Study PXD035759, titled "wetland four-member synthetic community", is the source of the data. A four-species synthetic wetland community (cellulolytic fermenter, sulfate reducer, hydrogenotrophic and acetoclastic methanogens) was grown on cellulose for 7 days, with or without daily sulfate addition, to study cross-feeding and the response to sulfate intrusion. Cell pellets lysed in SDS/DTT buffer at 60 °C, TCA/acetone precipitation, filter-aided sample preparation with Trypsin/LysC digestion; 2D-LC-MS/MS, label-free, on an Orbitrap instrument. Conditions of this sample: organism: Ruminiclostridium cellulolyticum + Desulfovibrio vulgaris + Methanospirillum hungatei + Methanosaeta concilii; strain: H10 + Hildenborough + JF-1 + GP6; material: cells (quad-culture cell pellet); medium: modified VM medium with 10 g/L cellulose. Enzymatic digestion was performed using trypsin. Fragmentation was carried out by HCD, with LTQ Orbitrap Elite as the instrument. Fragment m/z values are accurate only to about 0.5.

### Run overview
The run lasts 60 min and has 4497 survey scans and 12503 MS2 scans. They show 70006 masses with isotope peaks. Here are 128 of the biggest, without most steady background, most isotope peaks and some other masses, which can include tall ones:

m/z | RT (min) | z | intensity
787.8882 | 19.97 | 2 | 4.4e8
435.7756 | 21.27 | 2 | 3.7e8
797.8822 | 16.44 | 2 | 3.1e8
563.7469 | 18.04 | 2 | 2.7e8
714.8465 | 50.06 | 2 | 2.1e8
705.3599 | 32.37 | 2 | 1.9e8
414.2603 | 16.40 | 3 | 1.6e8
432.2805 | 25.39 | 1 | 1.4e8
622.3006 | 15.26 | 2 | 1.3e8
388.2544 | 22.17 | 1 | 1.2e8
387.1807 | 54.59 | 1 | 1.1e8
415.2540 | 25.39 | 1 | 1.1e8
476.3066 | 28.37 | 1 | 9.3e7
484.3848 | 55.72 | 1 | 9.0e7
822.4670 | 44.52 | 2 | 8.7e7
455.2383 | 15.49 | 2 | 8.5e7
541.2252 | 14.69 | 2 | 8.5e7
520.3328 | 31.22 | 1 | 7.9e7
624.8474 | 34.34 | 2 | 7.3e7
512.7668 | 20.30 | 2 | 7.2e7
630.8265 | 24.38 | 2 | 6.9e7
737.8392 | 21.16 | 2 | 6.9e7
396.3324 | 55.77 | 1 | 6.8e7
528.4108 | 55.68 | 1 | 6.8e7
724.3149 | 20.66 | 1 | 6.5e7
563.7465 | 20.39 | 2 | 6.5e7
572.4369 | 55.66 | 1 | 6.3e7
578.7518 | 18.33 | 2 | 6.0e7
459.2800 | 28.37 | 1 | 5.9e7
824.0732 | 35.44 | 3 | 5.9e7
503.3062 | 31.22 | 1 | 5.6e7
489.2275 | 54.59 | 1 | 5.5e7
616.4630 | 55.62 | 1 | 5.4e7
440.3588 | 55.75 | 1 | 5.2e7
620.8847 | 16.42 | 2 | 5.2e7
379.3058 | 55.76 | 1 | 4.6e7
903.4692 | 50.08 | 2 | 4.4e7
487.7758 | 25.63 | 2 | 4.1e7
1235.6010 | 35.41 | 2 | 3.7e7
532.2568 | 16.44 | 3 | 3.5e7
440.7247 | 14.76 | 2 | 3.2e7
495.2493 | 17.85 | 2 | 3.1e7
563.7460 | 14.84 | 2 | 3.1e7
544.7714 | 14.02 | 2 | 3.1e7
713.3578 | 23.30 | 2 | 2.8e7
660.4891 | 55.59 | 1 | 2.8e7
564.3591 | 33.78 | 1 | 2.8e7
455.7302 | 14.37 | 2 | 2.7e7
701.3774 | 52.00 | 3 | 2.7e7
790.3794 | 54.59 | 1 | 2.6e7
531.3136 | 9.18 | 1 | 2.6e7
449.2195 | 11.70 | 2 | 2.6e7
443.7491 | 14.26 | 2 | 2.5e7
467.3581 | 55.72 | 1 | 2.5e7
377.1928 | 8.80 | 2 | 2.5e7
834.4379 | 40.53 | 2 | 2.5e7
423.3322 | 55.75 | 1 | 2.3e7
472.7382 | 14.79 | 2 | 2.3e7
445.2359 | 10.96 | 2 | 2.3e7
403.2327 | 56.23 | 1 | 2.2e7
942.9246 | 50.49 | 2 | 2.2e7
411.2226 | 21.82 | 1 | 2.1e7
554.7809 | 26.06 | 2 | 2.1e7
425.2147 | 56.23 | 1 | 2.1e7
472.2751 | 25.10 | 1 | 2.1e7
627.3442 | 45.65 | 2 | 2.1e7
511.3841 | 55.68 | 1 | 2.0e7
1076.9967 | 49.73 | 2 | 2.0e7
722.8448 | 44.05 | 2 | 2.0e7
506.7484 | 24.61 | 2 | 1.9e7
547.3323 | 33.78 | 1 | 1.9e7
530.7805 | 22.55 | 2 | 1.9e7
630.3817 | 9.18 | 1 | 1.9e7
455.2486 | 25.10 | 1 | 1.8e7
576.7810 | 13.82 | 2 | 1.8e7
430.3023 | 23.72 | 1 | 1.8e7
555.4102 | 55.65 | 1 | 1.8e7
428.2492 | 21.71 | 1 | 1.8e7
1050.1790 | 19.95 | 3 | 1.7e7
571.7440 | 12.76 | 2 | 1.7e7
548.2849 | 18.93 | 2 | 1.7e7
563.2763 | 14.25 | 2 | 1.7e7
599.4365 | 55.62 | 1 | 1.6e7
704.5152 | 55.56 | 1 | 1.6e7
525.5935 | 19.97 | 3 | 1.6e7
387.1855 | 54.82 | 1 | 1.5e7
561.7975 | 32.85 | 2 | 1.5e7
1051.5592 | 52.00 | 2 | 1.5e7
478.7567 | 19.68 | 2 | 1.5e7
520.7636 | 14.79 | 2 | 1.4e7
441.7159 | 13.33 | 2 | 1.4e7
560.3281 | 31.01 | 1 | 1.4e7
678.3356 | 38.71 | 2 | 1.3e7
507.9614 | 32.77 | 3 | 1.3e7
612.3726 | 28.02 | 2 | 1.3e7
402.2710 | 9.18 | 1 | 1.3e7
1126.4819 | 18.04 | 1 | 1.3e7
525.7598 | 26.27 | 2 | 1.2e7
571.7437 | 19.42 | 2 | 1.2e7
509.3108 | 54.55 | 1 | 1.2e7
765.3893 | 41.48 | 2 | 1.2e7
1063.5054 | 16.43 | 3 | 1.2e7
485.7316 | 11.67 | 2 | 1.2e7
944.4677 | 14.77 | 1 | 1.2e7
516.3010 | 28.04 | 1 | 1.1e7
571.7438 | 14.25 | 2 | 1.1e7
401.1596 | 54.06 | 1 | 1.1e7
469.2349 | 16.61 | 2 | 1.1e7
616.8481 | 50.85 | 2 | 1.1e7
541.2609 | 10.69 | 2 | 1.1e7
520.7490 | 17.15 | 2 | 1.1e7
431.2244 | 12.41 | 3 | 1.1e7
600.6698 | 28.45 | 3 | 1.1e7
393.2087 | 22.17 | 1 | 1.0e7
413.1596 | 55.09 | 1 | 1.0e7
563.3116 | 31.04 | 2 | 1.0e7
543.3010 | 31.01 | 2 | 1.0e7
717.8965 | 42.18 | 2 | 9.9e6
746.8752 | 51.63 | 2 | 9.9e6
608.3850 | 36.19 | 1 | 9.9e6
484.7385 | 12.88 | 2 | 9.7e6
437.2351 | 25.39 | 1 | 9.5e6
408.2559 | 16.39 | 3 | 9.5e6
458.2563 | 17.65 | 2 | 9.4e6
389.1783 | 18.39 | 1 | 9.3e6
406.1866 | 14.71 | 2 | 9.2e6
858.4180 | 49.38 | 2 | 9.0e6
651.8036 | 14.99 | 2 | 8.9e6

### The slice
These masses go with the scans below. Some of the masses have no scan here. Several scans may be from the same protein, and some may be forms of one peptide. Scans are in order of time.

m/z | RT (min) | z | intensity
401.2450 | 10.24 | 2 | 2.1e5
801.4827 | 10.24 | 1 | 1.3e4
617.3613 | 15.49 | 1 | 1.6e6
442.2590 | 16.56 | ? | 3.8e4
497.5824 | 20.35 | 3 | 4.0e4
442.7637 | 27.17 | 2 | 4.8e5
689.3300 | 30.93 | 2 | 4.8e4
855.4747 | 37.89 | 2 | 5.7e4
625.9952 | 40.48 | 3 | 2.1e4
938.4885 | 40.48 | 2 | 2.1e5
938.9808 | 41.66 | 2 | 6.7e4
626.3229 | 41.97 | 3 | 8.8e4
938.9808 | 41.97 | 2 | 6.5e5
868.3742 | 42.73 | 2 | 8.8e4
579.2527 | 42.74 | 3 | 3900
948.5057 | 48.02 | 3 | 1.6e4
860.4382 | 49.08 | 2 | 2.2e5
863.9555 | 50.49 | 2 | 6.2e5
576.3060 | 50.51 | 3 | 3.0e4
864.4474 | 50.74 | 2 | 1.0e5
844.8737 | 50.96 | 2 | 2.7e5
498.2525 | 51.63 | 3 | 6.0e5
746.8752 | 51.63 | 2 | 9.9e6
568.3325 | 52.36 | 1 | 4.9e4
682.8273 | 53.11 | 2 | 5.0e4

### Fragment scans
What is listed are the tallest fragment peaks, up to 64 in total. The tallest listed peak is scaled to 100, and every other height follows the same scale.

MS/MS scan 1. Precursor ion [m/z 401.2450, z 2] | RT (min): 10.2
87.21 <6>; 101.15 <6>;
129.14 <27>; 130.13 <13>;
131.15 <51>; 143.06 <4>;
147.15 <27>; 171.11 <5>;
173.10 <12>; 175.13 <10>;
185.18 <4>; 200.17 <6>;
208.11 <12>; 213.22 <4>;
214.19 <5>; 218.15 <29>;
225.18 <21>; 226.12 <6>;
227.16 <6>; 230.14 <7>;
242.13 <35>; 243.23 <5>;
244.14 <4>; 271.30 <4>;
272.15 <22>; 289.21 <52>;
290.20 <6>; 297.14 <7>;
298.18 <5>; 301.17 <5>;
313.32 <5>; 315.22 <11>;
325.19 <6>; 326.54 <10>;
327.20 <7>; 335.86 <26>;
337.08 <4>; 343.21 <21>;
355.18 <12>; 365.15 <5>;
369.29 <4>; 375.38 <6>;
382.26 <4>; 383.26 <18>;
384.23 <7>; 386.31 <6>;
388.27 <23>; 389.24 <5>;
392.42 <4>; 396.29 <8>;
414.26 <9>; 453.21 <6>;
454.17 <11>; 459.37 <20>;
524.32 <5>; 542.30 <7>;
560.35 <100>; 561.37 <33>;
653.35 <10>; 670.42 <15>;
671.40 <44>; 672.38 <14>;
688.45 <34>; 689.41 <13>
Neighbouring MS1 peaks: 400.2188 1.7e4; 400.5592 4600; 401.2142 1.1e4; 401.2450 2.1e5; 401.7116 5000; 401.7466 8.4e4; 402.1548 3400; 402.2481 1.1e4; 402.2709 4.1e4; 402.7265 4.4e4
Shortlist: {"IQTAVAAK": "99%"}
Marked peaks: 129.14 is y1-H2O+, 147.15 is y1+, 200.17 is y2-H2O+, 214.19 is a2+, 218.15 is y2+, 225.18 is b2-NH3+, 230.14 is y5++, 242.13 is b2+, 272.15 is y3-NH3+, 289.21 is y3+, 315.22 is a3+, 325.19 is b3-H2O+, 335.86 is y7-H2O++, 343.21 is b3+, 388.27 is y4+, 389.24 is y4+ M+1, 396.29 is b4-H2O+, 414.26 is b4+, 459.37 is y5+, 542.30 is y6-H2O+, 560.35 is y6+, 561.37 is y6+ M+1, 670.42 is y7-H2O+, 671.40 is y7-NH3+, 672.38 is y7-NH3+ M+1, 688.45 is y7+, 689.41 is y7+ M+1

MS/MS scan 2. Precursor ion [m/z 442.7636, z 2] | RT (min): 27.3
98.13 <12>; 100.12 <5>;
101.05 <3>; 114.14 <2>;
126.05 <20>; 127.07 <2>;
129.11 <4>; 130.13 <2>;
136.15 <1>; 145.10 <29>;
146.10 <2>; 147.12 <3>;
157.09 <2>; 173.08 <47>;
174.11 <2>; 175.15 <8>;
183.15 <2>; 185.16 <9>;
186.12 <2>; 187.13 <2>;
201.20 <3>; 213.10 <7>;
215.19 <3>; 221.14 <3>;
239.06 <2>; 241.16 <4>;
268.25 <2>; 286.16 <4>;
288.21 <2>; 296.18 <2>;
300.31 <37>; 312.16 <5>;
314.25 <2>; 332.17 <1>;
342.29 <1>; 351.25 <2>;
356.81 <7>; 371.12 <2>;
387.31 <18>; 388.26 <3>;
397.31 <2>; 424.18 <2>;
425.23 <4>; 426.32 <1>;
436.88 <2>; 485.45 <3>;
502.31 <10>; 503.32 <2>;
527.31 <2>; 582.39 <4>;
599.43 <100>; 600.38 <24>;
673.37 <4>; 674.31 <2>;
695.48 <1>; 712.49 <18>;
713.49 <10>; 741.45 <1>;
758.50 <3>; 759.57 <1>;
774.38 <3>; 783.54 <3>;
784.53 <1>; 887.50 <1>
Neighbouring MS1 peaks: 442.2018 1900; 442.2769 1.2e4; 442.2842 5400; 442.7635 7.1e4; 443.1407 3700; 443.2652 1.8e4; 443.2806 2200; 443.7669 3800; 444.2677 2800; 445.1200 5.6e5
Shortlist: {"TALPDVIR": "99%"}
Marked peaks: 145.10 is a2+, 173.08 is b2+, 175.15 is y1+, 286.16 is b3+, 300.31 is y5++, 356.81 is y6++, 387.31 is y3+, 388.26 is y3+ M+1, 502.31 is y4+, 503.32 is y4+ M+1, 582.39 is y5-NH3+, 599.43 is y5+, 600.38 is y5+ M+1, 712.49 is y6+, 713.49 is y6+ M+1, 783.54 is y7+, 784.53 is y7+ M+1

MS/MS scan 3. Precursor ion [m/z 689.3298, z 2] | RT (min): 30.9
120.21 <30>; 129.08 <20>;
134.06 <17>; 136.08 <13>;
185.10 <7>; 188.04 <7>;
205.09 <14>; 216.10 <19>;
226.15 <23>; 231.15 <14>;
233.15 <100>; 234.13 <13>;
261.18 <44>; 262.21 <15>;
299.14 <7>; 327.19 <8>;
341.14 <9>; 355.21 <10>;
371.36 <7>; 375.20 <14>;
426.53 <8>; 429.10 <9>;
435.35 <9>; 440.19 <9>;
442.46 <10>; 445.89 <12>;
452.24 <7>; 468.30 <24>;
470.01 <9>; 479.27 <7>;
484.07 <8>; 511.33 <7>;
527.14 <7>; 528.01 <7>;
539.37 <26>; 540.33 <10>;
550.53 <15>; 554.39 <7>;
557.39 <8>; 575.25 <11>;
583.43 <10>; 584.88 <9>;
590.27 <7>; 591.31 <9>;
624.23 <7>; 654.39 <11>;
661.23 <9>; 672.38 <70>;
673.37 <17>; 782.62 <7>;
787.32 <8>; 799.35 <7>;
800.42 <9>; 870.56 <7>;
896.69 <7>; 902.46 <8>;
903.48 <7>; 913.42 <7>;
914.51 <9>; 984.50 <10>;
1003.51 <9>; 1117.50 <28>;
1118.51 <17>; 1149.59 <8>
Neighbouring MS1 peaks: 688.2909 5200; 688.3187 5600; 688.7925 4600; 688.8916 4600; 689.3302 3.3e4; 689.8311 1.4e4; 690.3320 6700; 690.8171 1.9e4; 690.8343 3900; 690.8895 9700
Shortlist: {"LFNTDDPKELAD": "99%"}
Marked peaks: 120.21 is Imm-F, 134.06 is y1+, 188.04 is y2-NH3+, 205.09 is y2+, 233.15 is a2+, 261.18 is b2+, 375.20 is b3+, 557.39 is y5-H2O+, 575.25 is y5+, 591.31 is b5+, 654.39 is y6-H2O+, 672.38 is y6+, 673.37 is y6+ M+1, 787.32 is y7+, 902.46 is y8+, 913.42 is b8-H2O+, 914.51 is b8-NH3+, 1003.51 is y9+, 1117.50 is y10+, 1118.51 is y10+ M+1

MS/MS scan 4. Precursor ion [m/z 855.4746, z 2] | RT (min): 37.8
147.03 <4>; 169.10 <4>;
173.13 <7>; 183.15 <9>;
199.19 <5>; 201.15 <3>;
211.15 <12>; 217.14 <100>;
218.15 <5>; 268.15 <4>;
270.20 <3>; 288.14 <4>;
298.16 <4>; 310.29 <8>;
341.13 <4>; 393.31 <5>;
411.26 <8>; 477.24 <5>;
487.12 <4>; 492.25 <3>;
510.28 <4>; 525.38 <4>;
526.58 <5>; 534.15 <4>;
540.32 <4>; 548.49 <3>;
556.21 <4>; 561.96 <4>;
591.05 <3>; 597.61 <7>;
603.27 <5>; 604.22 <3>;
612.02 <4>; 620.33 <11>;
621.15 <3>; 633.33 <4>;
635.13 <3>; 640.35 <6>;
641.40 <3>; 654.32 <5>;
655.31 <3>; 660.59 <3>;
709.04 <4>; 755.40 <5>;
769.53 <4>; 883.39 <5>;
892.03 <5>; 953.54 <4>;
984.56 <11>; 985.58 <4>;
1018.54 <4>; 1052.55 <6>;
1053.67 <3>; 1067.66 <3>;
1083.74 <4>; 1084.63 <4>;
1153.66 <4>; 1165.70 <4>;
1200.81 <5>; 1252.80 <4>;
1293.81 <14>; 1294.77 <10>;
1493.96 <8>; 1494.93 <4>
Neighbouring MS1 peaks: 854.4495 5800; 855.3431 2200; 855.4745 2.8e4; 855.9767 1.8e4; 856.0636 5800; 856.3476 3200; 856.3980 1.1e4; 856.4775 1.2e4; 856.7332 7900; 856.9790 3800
Shortlist: {"SLPLVTNDKGQVLGAPT": "99%"}
Marked peaks: 173.13 is a2+, 183.15 is b2-H2O+, 199.19 is y2-H2O+, 201.15 is b2+, 217.14 is y2+, 288.14 is y3+, 298.16 is b3+, 393.31 is b4-H2O+, 411.26 is b4+, 492.25 is b5-H2O+, 510.28 is b5+, 1153.66 is b11+, 1200.81 is y12+, 1252.80 is b12+, 1493.96 is b15+, 1494.93 is b15+ M+1

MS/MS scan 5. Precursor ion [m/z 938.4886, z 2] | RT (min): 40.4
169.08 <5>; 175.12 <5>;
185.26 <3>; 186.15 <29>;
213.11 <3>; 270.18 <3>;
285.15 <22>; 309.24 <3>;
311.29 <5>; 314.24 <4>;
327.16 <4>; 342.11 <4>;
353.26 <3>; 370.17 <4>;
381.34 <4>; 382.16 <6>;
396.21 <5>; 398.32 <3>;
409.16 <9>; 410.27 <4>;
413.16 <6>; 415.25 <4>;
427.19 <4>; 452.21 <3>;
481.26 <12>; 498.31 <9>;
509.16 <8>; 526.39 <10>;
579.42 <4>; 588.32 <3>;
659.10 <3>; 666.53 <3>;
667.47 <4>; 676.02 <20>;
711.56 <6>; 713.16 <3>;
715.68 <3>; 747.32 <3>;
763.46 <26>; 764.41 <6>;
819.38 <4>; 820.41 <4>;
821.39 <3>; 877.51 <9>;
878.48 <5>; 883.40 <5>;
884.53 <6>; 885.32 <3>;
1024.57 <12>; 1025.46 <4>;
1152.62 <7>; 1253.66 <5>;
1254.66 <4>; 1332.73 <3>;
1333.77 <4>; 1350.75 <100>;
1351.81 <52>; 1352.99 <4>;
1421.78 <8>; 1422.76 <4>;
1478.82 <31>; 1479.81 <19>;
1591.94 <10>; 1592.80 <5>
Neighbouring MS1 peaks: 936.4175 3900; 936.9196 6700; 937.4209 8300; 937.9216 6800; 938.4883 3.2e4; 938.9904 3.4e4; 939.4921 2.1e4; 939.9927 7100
Shortlist: {"GQVLGAPTQFNPSGIAYR": "99%"}
Marked peaks: 169.08 is b2-NH3+, 175.12 is y1+, 186.15 is b2+, 285.15 is b3+, 381.34 is b4-NH3+, 398.32 is b4+, 409.16 is y3+, 498.31 is a6+, 526.39 is b6+, 579.42 is y5+, 666.53 is y6+, 676.02 is y12++, 711.56 is y13++, 763.46 is y7+, 764.41 is y7+ M+1, 877.51 is y8+, 878.48 is y8+ M+1, 1024.57 is y9+, 1025.46 is y9+ M+1, 1152.62 is y10+, 1253.66 is y11+, 1254.66 is y11+ M+1, 1332.73 is y12-H2O+, 1333.77 is y12-NH3+, 1350.75 is y12+, 1351.81 is y12+ M+1, 1421.78 is y13+, 1422.76 is y13+ M+1, 1478.82 is y14+, 1479.81 is y14+ M+1, 1591.94 is y15+, 1592.80 is y15+ M+1

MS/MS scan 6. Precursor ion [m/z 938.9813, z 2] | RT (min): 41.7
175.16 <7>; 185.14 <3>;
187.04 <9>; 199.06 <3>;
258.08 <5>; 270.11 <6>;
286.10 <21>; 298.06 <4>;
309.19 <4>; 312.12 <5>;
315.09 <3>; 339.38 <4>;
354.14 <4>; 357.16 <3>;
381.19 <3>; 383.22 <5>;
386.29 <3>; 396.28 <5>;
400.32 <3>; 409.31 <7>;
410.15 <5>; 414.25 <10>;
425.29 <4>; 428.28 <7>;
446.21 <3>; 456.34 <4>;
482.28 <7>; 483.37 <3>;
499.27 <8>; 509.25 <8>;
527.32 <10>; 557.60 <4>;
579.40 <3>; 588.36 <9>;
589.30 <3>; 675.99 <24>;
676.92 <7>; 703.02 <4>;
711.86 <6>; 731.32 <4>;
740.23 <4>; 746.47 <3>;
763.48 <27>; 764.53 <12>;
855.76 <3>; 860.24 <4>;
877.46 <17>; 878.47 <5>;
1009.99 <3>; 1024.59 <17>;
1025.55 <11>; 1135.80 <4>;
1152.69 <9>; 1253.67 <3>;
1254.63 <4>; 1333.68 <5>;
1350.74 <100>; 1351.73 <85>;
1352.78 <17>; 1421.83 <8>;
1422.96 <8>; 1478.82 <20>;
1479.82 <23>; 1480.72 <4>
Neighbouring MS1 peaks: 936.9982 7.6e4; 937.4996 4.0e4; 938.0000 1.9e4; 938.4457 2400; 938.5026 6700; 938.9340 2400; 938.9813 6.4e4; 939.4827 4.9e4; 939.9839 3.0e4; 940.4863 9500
Against scan 5, this peptide measures about 0.99 Da heavier. The peaks in common include that scan's y8+, y9+, y10+, y11+, y12+, y12++, y13+ and y14+.
Shortlist: {"GQ(+0.98)VLGAPTQFNPSGIAYR": "98%"}
Marked peaks: 175.16 is y1+, 187.04 is b2+, 286.10 is b3+, 381.19 is b4-H2O+, 409.31 is y3+, 428.28 is a5+, 456.34 is b5+, 499.27 is a6+, 509.25 is b6-H2O+, 527.32 is b6+, 579.40 is y5+, 675.99 is y12++, 746.47 is y7-NH3+, 763.48 is y7+, 764.53 is y7+ M+1, 877.46 is y8+, 878.47 is y8+ M+1, 1024.59 is y9+, 1025.55 is y9+ M+1, 1152.69 is y10+, 1253.67 is y11+, 1333.68 is y12-NH3+, 1350.74 is y12+, 1351.73 is y12+ M+1, 1421.83 is y13+, 1422.96 is y13+ M+1, 1478.82 is y14+, 1479.82 is y14+ M+1

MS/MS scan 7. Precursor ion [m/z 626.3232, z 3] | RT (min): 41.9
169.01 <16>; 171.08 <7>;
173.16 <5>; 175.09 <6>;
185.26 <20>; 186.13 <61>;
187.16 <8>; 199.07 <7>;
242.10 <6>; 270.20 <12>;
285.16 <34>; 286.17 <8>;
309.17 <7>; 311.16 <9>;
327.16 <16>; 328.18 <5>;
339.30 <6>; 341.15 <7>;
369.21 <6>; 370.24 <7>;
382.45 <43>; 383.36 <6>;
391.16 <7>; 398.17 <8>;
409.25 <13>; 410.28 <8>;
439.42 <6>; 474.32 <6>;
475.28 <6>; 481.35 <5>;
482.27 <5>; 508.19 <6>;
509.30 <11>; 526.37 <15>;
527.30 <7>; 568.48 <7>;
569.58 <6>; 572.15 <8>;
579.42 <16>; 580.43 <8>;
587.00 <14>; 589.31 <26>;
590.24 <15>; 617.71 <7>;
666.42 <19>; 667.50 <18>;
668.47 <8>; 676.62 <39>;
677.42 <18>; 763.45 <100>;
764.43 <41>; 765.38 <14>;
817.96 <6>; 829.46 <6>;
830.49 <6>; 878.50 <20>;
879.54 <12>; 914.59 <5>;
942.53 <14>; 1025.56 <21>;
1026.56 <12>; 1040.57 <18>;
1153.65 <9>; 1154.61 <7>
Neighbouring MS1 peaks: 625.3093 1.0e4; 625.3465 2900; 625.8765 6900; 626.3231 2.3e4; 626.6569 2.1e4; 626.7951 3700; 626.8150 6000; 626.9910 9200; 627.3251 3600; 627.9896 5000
The same neutral mass as scan 6, in a different charge state and at about the same time. A modification may sit on another residue here, which would move the fragments between the two sites. The peaks in common include scan 6's y1+, y3+, y5+ and y7+.
Shortlist: {"GQVLGAPTQFN(+0.98)PSGIAYR": "95%"}
Marked peaks: 175.09 is y1+, 186.13 is b2+, 285.16 is b3+, 382.45 is y7++, 398.17 is b4+, 409.25 is y3+, 509.30 is b6-NH3+, 526.37 is b6+, 527.30 is b6+ M+1, 568.48 is y10-H2O++, 579.42 is y5+, 580.43 is y5+ M+1, 666.42 is y6+, 676.62 is y12++, 763.45 is y7+, 764.43 is y7+ M+1, 878.50 is y8+, 879.54 is y8+ M+1, 1025.56 is y9+, 1026.56 is y9+ M+1, 1153.65 is y10+, 1154.61 is y10+ M+1

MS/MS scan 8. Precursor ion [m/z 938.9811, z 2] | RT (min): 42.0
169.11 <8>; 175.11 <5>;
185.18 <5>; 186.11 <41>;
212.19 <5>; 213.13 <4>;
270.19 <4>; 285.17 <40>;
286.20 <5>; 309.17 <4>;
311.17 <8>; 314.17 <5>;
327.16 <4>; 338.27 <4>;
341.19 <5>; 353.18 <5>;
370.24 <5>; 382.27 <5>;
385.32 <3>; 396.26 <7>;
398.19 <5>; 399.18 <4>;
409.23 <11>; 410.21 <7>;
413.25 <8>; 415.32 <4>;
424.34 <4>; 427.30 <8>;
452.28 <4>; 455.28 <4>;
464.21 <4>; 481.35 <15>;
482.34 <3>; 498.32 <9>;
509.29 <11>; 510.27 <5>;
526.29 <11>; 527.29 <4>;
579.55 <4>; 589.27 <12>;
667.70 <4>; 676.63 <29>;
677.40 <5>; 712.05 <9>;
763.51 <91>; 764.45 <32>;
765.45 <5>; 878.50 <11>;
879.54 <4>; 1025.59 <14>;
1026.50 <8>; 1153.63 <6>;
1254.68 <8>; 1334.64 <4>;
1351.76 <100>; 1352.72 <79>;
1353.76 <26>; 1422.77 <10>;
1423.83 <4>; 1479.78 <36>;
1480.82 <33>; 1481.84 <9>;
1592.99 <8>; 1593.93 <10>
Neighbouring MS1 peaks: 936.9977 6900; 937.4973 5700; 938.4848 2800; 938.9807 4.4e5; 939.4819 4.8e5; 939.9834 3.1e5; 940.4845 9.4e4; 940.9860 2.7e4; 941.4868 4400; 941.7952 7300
The same neutral mass as scan 7, in a different charge state and at about the same time. The peaks in common include that scan's y1+, y3+, y5+, y7+, y8+, y9+, y10+ and y12++.
Shortlist: {"GQVLGAPTQFN(+0.98)PSGIAYR": "98%"}
Marked peaks: 169.11 is b2-NH3+, 175.11 is y1+, 186.11 is b2+, 285.17 is b3+, 338.27 is y2+, 370.24 is a4+, 398.19 is b4+, 409.23 is y3+, 427.30 is a5+, 455.28 is b5+, 498.32 is a6+, 509.29 is b6-NH3+, 510.27 is b6-NH3+ M+1, 526.29 is b6+, 527.29 is b6+ M+1, 579.55 is y5+, 676.63 is y12++, 712.05 is y13++, 763.51 is y7+, 764.45 is y7+ M+1, 878.50 is y8+, 879.54 is y8+ M+1, 1025.59 is y9+, 1026.50 is y9+ M+1, 1153.63 is y10+, 1254.68 is y11+, 1334.64 is y12-NH3+, 1351.76 is y12+, 1352.72 is y12+ M+1, 1422.77 is y13+, 1423.83 is y13+ M+1, 1479.78 is y14+, 1480.82 is y14+ M+1, 1592.99 is y15+

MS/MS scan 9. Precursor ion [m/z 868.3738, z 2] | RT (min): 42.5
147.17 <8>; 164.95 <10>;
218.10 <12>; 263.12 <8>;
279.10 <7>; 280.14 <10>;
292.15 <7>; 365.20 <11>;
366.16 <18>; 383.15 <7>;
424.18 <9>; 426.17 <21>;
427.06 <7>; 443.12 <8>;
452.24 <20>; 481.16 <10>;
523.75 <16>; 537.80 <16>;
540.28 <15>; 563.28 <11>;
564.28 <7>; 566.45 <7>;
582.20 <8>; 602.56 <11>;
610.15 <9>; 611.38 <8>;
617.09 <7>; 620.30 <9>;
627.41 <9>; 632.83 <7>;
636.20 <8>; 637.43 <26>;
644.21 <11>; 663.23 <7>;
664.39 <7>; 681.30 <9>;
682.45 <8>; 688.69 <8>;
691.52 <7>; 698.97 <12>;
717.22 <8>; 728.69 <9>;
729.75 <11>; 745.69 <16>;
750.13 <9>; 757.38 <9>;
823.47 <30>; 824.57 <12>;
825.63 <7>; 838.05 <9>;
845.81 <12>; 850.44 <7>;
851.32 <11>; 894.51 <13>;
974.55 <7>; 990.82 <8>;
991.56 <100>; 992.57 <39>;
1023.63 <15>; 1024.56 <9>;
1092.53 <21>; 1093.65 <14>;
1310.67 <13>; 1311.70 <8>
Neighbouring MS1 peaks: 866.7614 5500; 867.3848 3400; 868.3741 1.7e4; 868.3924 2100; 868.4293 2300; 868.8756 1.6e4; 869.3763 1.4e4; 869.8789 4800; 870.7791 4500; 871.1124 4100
Shortlist: {"YDM(+15.99)W(+31.99)TPAWNASFAK": "90%"}
Marked peaks: 147.17 is y1+, 218.10 is y2+, 279.10 is b2+, 365.20 is y3+, 426.17 is b3+, 427.06 is b3+ M+1, 452.24 is y4+, 620.30 is y6-NH3+, 637.43 is y6+, 644.21 is b4+, 717.22 is a5+, 823.47 is y7+, 824.57 is y7+ M+1, 894.51 is y8+, 974.55 is y9-NH3+, 991.56 is y9+, 992.57 is y9+ M+1, 1092.53 is y10+, 1093.65 is y10+ M+1, 1310.67 is y11+, 1311.70 is y11+ M+1

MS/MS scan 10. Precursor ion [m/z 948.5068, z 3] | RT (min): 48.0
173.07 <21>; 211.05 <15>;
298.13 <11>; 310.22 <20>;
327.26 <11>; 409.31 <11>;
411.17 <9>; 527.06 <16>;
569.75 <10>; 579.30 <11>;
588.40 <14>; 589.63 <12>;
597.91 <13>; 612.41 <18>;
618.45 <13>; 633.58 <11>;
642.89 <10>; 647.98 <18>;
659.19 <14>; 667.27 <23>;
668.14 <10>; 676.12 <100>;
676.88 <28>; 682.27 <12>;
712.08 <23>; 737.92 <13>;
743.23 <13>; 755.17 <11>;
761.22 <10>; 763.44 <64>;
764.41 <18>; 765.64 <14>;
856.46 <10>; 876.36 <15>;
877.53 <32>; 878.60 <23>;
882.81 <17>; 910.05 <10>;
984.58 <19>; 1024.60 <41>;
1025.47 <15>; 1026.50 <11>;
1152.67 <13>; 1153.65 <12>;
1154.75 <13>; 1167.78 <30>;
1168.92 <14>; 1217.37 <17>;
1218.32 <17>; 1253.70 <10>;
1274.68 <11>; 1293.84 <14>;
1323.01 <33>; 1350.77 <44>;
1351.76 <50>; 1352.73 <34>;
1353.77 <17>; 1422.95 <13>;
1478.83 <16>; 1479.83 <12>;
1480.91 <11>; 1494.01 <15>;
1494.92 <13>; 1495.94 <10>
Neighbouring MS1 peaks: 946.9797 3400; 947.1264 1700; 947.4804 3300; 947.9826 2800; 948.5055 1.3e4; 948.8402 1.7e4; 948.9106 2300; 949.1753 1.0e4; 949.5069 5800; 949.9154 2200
Relative to scan 5, this peptide measures about 967.54 Da heavier. The peaks in common include that scan's y7+, y8+, y9+, y10+, y11+, y12+, y12++ and y14+. Moved by the same mass: scan 5's b6+ to 1494.01 (b15+ here).
Shortlist: {"SLPLVTNDKGQVLGAPTQFNPSGIAYR": "99%"}
Marked peaks: 298.13 is b3+, 409.31 is y3+, 579.30 is y5+, 676.12 is y12++, 712.08 is b14++, 763.44 is y7+, 764.41 is y7+ M+1, 877.53 is y8+, 878.60 is y8+ M+1, 910.05 is y17++, 1024.60 is y9+, 1025.47 is y9+ M+1, 1152.67 is y10+, 1167.78 is y22++, 1217.37 is y23++, 1253.70 is y11+, 1350.77 is y12+, 1422.95 is b14+, 1478.83 is y14+, 1479.83 is y14+ M+1, 1494.01 is b15+, 1494.92 is b15+ M+1

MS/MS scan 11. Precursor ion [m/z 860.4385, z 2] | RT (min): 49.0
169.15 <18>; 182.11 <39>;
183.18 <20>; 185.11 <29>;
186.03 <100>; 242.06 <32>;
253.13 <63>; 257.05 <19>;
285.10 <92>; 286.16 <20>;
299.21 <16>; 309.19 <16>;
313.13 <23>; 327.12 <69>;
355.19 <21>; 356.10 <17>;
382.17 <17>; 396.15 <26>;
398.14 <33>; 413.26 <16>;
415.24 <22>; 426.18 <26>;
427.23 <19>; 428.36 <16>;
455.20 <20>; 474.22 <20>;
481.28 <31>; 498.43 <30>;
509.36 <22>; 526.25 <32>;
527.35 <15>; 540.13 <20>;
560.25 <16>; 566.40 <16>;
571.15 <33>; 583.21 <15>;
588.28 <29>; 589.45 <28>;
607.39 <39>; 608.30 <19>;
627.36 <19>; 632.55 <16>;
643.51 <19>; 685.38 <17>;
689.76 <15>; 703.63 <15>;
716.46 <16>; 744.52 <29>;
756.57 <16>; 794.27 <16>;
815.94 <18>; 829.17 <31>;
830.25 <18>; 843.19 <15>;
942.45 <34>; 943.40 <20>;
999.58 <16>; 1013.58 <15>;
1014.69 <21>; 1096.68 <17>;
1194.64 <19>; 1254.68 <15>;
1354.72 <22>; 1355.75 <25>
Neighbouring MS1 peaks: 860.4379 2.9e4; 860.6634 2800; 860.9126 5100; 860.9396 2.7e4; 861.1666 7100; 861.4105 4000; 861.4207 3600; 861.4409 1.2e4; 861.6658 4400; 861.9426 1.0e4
Compared with scan 5, the neutral mass is about 156.10 Da lighter. Shared peaks include scan 5's b2+, b3+, b4+ and b6+. Moved by the same mass: that scan's y3+ to 253.13 (y2+ here), y7+ to 607.39 (y6+ here), y12+ to 1194.64 (y11+ here).
Shortlist: {"GQVLGAPTQFNPSGIAY": "99%"}
Marked peaks: 182.11 is y1+, 186.03 is b2+, 253.13 is y2+, 257.05 is a3+, 285.10 is b3+, 398.14 is b4+, 455.20 is b5+, 526.25 is b6+, 527.35 is b6+ M+1, 607.39 is y6+, 608.30 is y6+ M+1, 999.58 is b10+, 1194.64 is y11+, 1354.72 is b14+

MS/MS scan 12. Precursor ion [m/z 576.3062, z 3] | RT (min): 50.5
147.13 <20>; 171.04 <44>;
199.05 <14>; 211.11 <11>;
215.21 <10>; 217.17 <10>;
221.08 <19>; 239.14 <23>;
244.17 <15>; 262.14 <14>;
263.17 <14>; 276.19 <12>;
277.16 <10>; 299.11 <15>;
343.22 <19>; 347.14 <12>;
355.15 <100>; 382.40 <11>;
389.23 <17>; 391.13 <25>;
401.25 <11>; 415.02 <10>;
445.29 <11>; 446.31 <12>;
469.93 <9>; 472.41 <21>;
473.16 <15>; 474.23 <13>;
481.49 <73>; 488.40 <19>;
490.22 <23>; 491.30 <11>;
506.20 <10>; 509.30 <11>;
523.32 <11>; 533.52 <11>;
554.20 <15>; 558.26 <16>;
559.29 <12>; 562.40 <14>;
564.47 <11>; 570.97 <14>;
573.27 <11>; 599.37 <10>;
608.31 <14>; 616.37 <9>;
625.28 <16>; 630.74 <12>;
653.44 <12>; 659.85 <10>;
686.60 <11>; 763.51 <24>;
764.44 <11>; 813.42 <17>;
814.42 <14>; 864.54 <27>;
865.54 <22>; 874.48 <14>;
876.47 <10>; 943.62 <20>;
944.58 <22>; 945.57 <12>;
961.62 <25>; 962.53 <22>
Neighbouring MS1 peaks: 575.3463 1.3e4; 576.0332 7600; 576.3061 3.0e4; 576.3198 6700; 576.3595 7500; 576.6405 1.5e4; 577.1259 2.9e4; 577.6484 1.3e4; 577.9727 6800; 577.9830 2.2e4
Shortlist: {"FNEVYLPTFQVIEK": "99%"}
Marked peaks: 147.13 is y1+, 244.17 is b2-H2O+, 262.14 is b2+, 276.19 is y2+, 382.40 is y6++, 389.23 is y3+, 391.13 is b3+, 481.49 is y8++, 488.40 is y4+, 490.22 is b4+, 599.37 is y5-NH3+, 616.37 is y5+, 625.28 is a5+, 763.51 is y6+, 764.44 is y6+ M+1, 864.54 is y7+, 961.62 is y8+

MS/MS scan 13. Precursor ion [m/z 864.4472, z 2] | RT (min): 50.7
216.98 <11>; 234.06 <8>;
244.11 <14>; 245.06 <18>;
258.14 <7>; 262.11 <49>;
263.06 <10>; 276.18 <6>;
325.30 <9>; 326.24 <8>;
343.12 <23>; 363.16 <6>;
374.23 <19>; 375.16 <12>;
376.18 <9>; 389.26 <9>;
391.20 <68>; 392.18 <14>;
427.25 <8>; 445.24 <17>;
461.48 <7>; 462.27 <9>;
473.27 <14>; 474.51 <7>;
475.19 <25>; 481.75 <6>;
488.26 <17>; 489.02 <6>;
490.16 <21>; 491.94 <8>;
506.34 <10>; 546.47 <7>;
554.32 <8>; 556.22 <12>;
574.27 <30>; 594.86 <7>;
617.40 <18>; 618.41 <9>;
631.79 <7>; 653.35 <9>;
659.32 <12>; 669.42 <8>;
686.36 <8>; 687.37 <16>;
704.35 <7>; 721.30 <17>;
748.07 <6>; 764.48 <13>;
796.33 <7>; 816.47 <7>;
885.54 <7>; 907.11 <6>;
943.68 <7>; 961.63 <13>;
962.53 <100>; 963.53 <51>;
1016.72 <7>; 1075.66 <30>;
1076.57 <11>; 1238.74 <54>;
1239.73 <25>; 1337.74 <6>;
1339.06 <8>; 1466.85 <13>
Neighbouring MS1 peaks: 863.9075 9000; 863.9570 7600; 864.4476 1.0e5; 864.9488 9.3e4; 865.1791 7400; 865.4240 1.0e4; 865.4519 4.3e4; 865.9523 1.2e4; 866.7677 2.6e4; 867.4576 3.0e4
Compared with scan 12, the neutral mass is about 0.98 Da heavier. Shared peaks include scan 12's b2+, b3+, b4+, y2+, y3+, y4+ and y8++.
Shortlist: {"FNEVYLPTFQ(+0.98)VIEK": "98%"}
Marked peaks: 234.06 is a2+, 244.11 is b2-H2O+, 245.06 is b2-NH3+, 258.14 is y2-H2O+, 262.11 is b2+, 276.18 is y2+, 363.16 is a3+, 374.23 is b3-NH3+, 389.26 is y3+, 391.20 is b3+, 392.18 is b3+ M+1, 462.27 is a4+, 473.27 is b4-NH3+, 481.75 is y8++, 488.26 is y4+, 490.16 is b4+, 617.40 is y5+, 618.41 is y5+ M+1, 653.35 is b5+, 669.42 is y11++, 764.48 is y6+, 962.53 is y8+, 963.53 is y8+ M+1, 1075.66 is y9+, 1076.57 is y9+ M+1, 1238.74 is y10+, 1239.73 is y10+ M+1, 1337.74 is y11+, 1466.85 is y12+

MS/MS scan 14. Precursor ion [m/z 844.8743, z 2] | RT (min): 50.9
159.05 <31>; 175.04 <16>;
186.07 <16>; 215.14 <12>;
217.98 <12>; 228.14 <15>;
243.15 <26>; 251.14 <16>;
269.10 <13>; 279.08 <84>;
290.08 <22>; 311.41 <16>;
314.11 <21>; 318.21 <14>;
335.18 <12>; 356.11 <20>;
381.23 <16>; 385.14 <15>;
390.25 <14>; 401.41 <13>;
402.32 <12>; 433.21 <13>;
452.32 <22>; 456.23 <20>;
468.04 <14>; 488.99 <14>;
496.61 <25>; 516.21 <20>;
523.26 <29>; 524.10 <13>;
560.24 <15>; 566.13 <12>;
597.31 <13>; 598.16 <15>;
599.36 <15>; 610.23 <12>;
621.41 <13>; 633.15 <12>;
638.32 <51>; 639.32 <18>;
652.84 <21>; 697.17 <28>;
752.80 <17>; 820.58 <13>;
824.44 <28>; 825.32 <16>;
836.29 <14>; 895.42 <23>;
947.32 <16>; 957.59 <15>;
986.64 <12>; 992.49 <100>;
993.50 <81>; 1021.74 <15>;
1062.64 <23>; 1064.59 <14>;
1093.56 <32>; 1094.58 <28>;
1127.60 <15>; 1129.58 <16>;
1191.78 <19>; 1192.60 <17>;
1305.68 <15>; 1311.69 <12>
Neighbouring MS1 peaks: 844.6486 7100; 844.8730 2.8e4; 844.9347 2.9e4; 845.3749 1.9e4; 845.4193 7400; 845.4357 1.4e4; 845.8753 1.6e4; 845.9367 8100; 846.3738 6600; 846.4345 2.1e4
Shortlist: {"YDMWTPAWN(+0.98)ASFAK": "98%"}
Marked peaks: 159.05 is Imm-W, 251.14 is a2+, 279.08 is b2+, 452.32 is y4+, 523.26 is y5+, 524.10 is y5+ M+1, 638.32 is y6+, 639.32 is y6+ M+1, 697.17 is b5+, 824.44 is y7+, 825.32 is y7+ M+1, 895.42 is y8+, 992.49 is y9+, 993.50 is y9+ M+1, 1093.56 is y10+

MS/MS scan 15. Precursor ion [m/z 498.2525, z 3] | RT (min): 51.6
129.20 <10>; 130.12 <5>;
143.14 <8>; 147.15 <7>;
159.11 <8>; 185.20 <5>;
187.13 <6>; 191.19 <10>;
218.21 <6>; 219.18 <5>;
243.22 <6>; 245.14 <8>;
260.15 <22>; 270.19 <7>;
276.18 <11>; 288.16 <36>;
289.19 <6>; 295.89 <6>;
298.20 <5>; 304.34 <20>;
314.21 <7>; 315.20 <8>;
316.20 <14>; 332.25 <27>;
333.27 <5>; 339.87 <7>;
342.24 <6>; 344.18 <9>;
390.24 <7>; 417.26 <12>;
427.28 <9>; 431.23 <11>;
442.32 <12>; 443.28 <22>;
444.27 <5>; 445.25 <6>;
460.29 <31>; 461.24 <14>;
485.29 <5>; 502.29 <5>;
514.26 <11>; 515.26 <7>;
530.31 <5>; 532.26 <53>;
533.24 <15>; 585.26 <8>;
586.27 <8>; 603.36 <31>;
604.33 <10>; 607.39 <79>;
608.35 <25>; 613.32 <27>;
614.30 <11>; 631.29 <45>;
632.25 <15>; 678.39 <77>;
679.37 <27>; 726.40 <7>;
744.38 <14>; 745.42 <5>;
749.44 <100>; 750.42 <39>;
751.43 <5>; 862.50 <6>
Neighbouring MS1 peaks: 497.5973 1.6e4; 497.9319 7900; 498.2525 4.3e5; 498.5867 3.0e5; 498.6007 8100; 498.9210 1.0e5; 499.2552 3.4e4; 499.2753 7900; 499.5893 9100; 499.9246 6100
Shortlist: {"TWEDVIAAFQNAK": "99%"}
Marked peaks: 129.20 is y1-H2O+, 147.15 is y1+, 159.11 is Imm-W, 218.21 is y2+, 260.15 is a2+, 270.19 is b2-H2O+, 288.16 is b2+, 304.34 is y5++, 314.21 is y3-H2O+, 315.20 is y3-NH3+, 316.20 is b5++, 332.25 is y3+, 339.87 is y6++, 417.26 is b3+, 442.32 is y4-H2O+, 443.28 is y4-NH3+, 444.27 is y4-NH3+ M+1, 460.29 is y4+, 514.26 is b4-H2O+, 532.26 is b4+, 533.24 is b4+ M+1, 603.36 is y11++, 607.39 is y5+, 608.35 is y5+ M+1, 613.32 is b5-H2O+, 614.30 is b5-H2O+ M+1, 631.29 is b5+, 632.25 is b5+ M+1, 678.39 is y6+, 679.37 is y6+ M+1, 726.40 is b6-H2O+, 744.38 is b6+, 745.42 is b6+ M+1, 749.44 is y7+, 750.42 is y7+ M+1, 862.50 is y8+

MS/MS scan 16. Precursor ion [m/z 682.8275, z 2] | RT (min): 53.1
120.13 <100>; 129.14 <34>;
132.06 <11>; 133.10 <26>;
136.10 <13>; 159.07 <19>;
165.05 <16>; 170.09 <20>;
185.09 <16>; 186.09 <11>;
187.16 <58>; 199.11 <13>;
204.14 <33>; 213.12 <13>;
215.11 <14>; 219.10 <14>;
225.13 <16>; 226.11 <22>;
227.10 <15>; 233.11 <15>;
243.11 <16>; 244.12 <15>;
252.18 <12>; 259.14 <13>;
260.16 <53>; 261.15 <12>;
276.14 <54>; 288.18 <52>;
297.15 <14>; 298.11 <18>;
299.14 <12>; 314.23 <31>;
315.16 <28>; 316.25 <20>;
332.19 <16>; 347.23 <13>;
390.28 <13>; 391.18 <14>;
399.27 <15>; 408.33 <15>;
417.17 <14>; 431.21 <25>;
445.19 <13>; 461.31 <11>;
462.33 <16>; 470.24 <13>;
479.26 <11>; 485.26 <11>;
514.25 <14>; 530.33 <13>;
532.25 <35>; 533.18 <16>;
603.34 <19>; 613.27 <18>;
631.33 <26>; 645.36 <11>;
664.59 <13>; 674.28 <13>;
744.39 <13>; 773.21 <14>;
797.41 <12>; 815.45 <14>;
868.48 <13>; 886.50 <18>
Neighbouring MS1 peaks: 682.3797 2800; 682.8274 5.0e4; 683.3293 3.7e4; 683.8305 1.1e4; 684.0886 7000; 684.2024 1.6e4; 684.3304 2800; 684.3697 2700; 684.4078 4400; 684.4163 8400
Relative to scan 15, the neutral mass is about 128.10 Da lighter. Recurring here: that scan's b2+, b3+, b4+, b5+ and b6+. Shifted by that mass: scan 15's y3+ to 204.14 (y2+ here), y4+ to 332.19 (y3+ here), y5+ to 479.26 (y4+ here).
Shortlist: {"TWEDVIAAFQNA": "99%"}
Marked peaks: 120.13 is Imm-F, 159.07 is Imm-W, 187.16 is y2-NH3+, 204.14 is y2+, 260.16 is a2+, 288.18 is b2+, 314.23 is y3-H2O+, 332.19 is y3+, 399.27 is b3-H2O+, 417.17 is b3+, 479.26 is y4+, 514.25 is b4-H2O+, 532.25 is b4+, 533.18 is b4+ M+1, 603.34 is a5+, 613.27 is b5-H2O+, 631.33 is b5+, 744.39 is b6+, 797.41 is b7-H2O+, 815.45 is b7+, 868.48 is b8-H2O+, 886.50 is b8+

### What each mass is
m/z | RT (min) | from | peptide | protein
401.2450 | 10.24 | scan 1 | IQTAVAAK | Extracellular solute-binding protein family 1 (B8I424)
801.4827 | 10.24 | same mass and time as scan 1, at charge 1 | IQTAVAAK | Extracellular solute-binding protein family 1 (B8I424)
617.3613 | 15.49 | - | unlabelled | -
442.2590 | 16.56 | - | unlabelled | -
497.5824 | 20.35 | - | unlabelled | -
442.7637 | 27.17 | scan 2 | TALPDVIR | Extracellular solute-binding protein family 1 (B8I424)
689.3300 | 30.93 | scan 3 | LFNTDDPKELAD | Extracellular solute-binding protein family 1 (B8I424)
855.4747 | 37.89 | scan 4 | SLPLVTNDKGQVLGAPT | Extracellular solute-binding protein family 1 (B8I424)
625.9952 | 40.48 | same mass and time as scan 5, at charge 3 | GQVLGAPTQFNPSGIAYR | Extracellular solute-binding protein family 1 (B8I424)
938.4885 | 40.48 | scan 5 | GQVLGAPTQFNPSGIAYR | Extracellular solute-binding protein family 1 (B8I424)
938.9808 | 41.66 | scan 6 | GQ(+0.98)VLGAPTQFNPSGIAYR | Extracellular solute-binding protein family 1 (B8I424)
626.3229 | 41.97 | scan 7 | GQVLGAPTQFN(+0.98)PSGIAYR | Extracellular solute-binding protein family 1 (B8I424)
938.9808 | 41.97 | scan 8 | GQVLGAPTQFN(+0.98)PSGIAYR | Extracellular solute-binding protein family 1 (B8I424)
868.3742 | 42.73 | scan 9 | YDM(+15.99)W(+31.99)TPAWNASFAK | Extracellular solute-binding protein family 1 (B8I424)
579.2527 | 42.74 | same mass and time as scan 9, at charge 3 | YDM(+15.99)W(+31.99)TPAWNASFAK | Extracellular solute-binding protein family 1 (B8I424)
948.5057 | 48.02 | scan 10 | SLPLVTNDKGQVLGAPTQFNPSGIAYR | Extracellular solute-binding protein family 1 (B8I424)
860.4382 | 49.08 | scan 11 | GQVLGAPTQFNPSGIAY | Extracellular solute-binding protein family 1 (B8I424)
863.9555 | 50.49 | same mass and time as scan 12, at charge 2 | FNEVYLPTFQVIEK | Extracellular solute-binding protein family 1 (B8I424)
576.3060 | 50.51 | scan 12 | FNEVYLPTFQVIEK | Extracellular solute-binding protein family 1 (B8I424)
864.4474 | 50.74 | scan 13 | FNEVYLPTFQ(+0.98)VIEK | Extracellular solute-binding protein family 1 (B8I424)
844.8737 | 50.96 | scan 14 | YDMWTPAWN(+0.98)ASFAK | Extracellular solute-binding protein family 1 (B8I424)
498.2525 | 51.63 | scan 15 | TWEDVIAAFQNAK | Extracellular solute-binding protein family 1 (B8I424)
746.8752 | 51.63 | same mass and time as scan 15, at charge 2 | TWEDVIAAFQNAK | Extracellular solute-binding protein family 1 (B8I424)
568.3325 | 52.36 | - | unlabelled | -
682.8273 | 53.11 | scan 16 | TWEDVIAAFQNA | Extracellular solute-binding protein family 1 (B8I424)

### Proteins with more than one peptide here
- Scans 1, 2, 3, 4, 5, 6, 7, 8, 9, 10, 11, 12, 13, 14, 15 and 16: 11 peptides of Extracellular solute-binding protein family 1 (Ccel_2112, B8I424). These scans cover residues 104-119, 153-179, 186-197, 201-213, 248-261 and 271-284 of its 449 residues.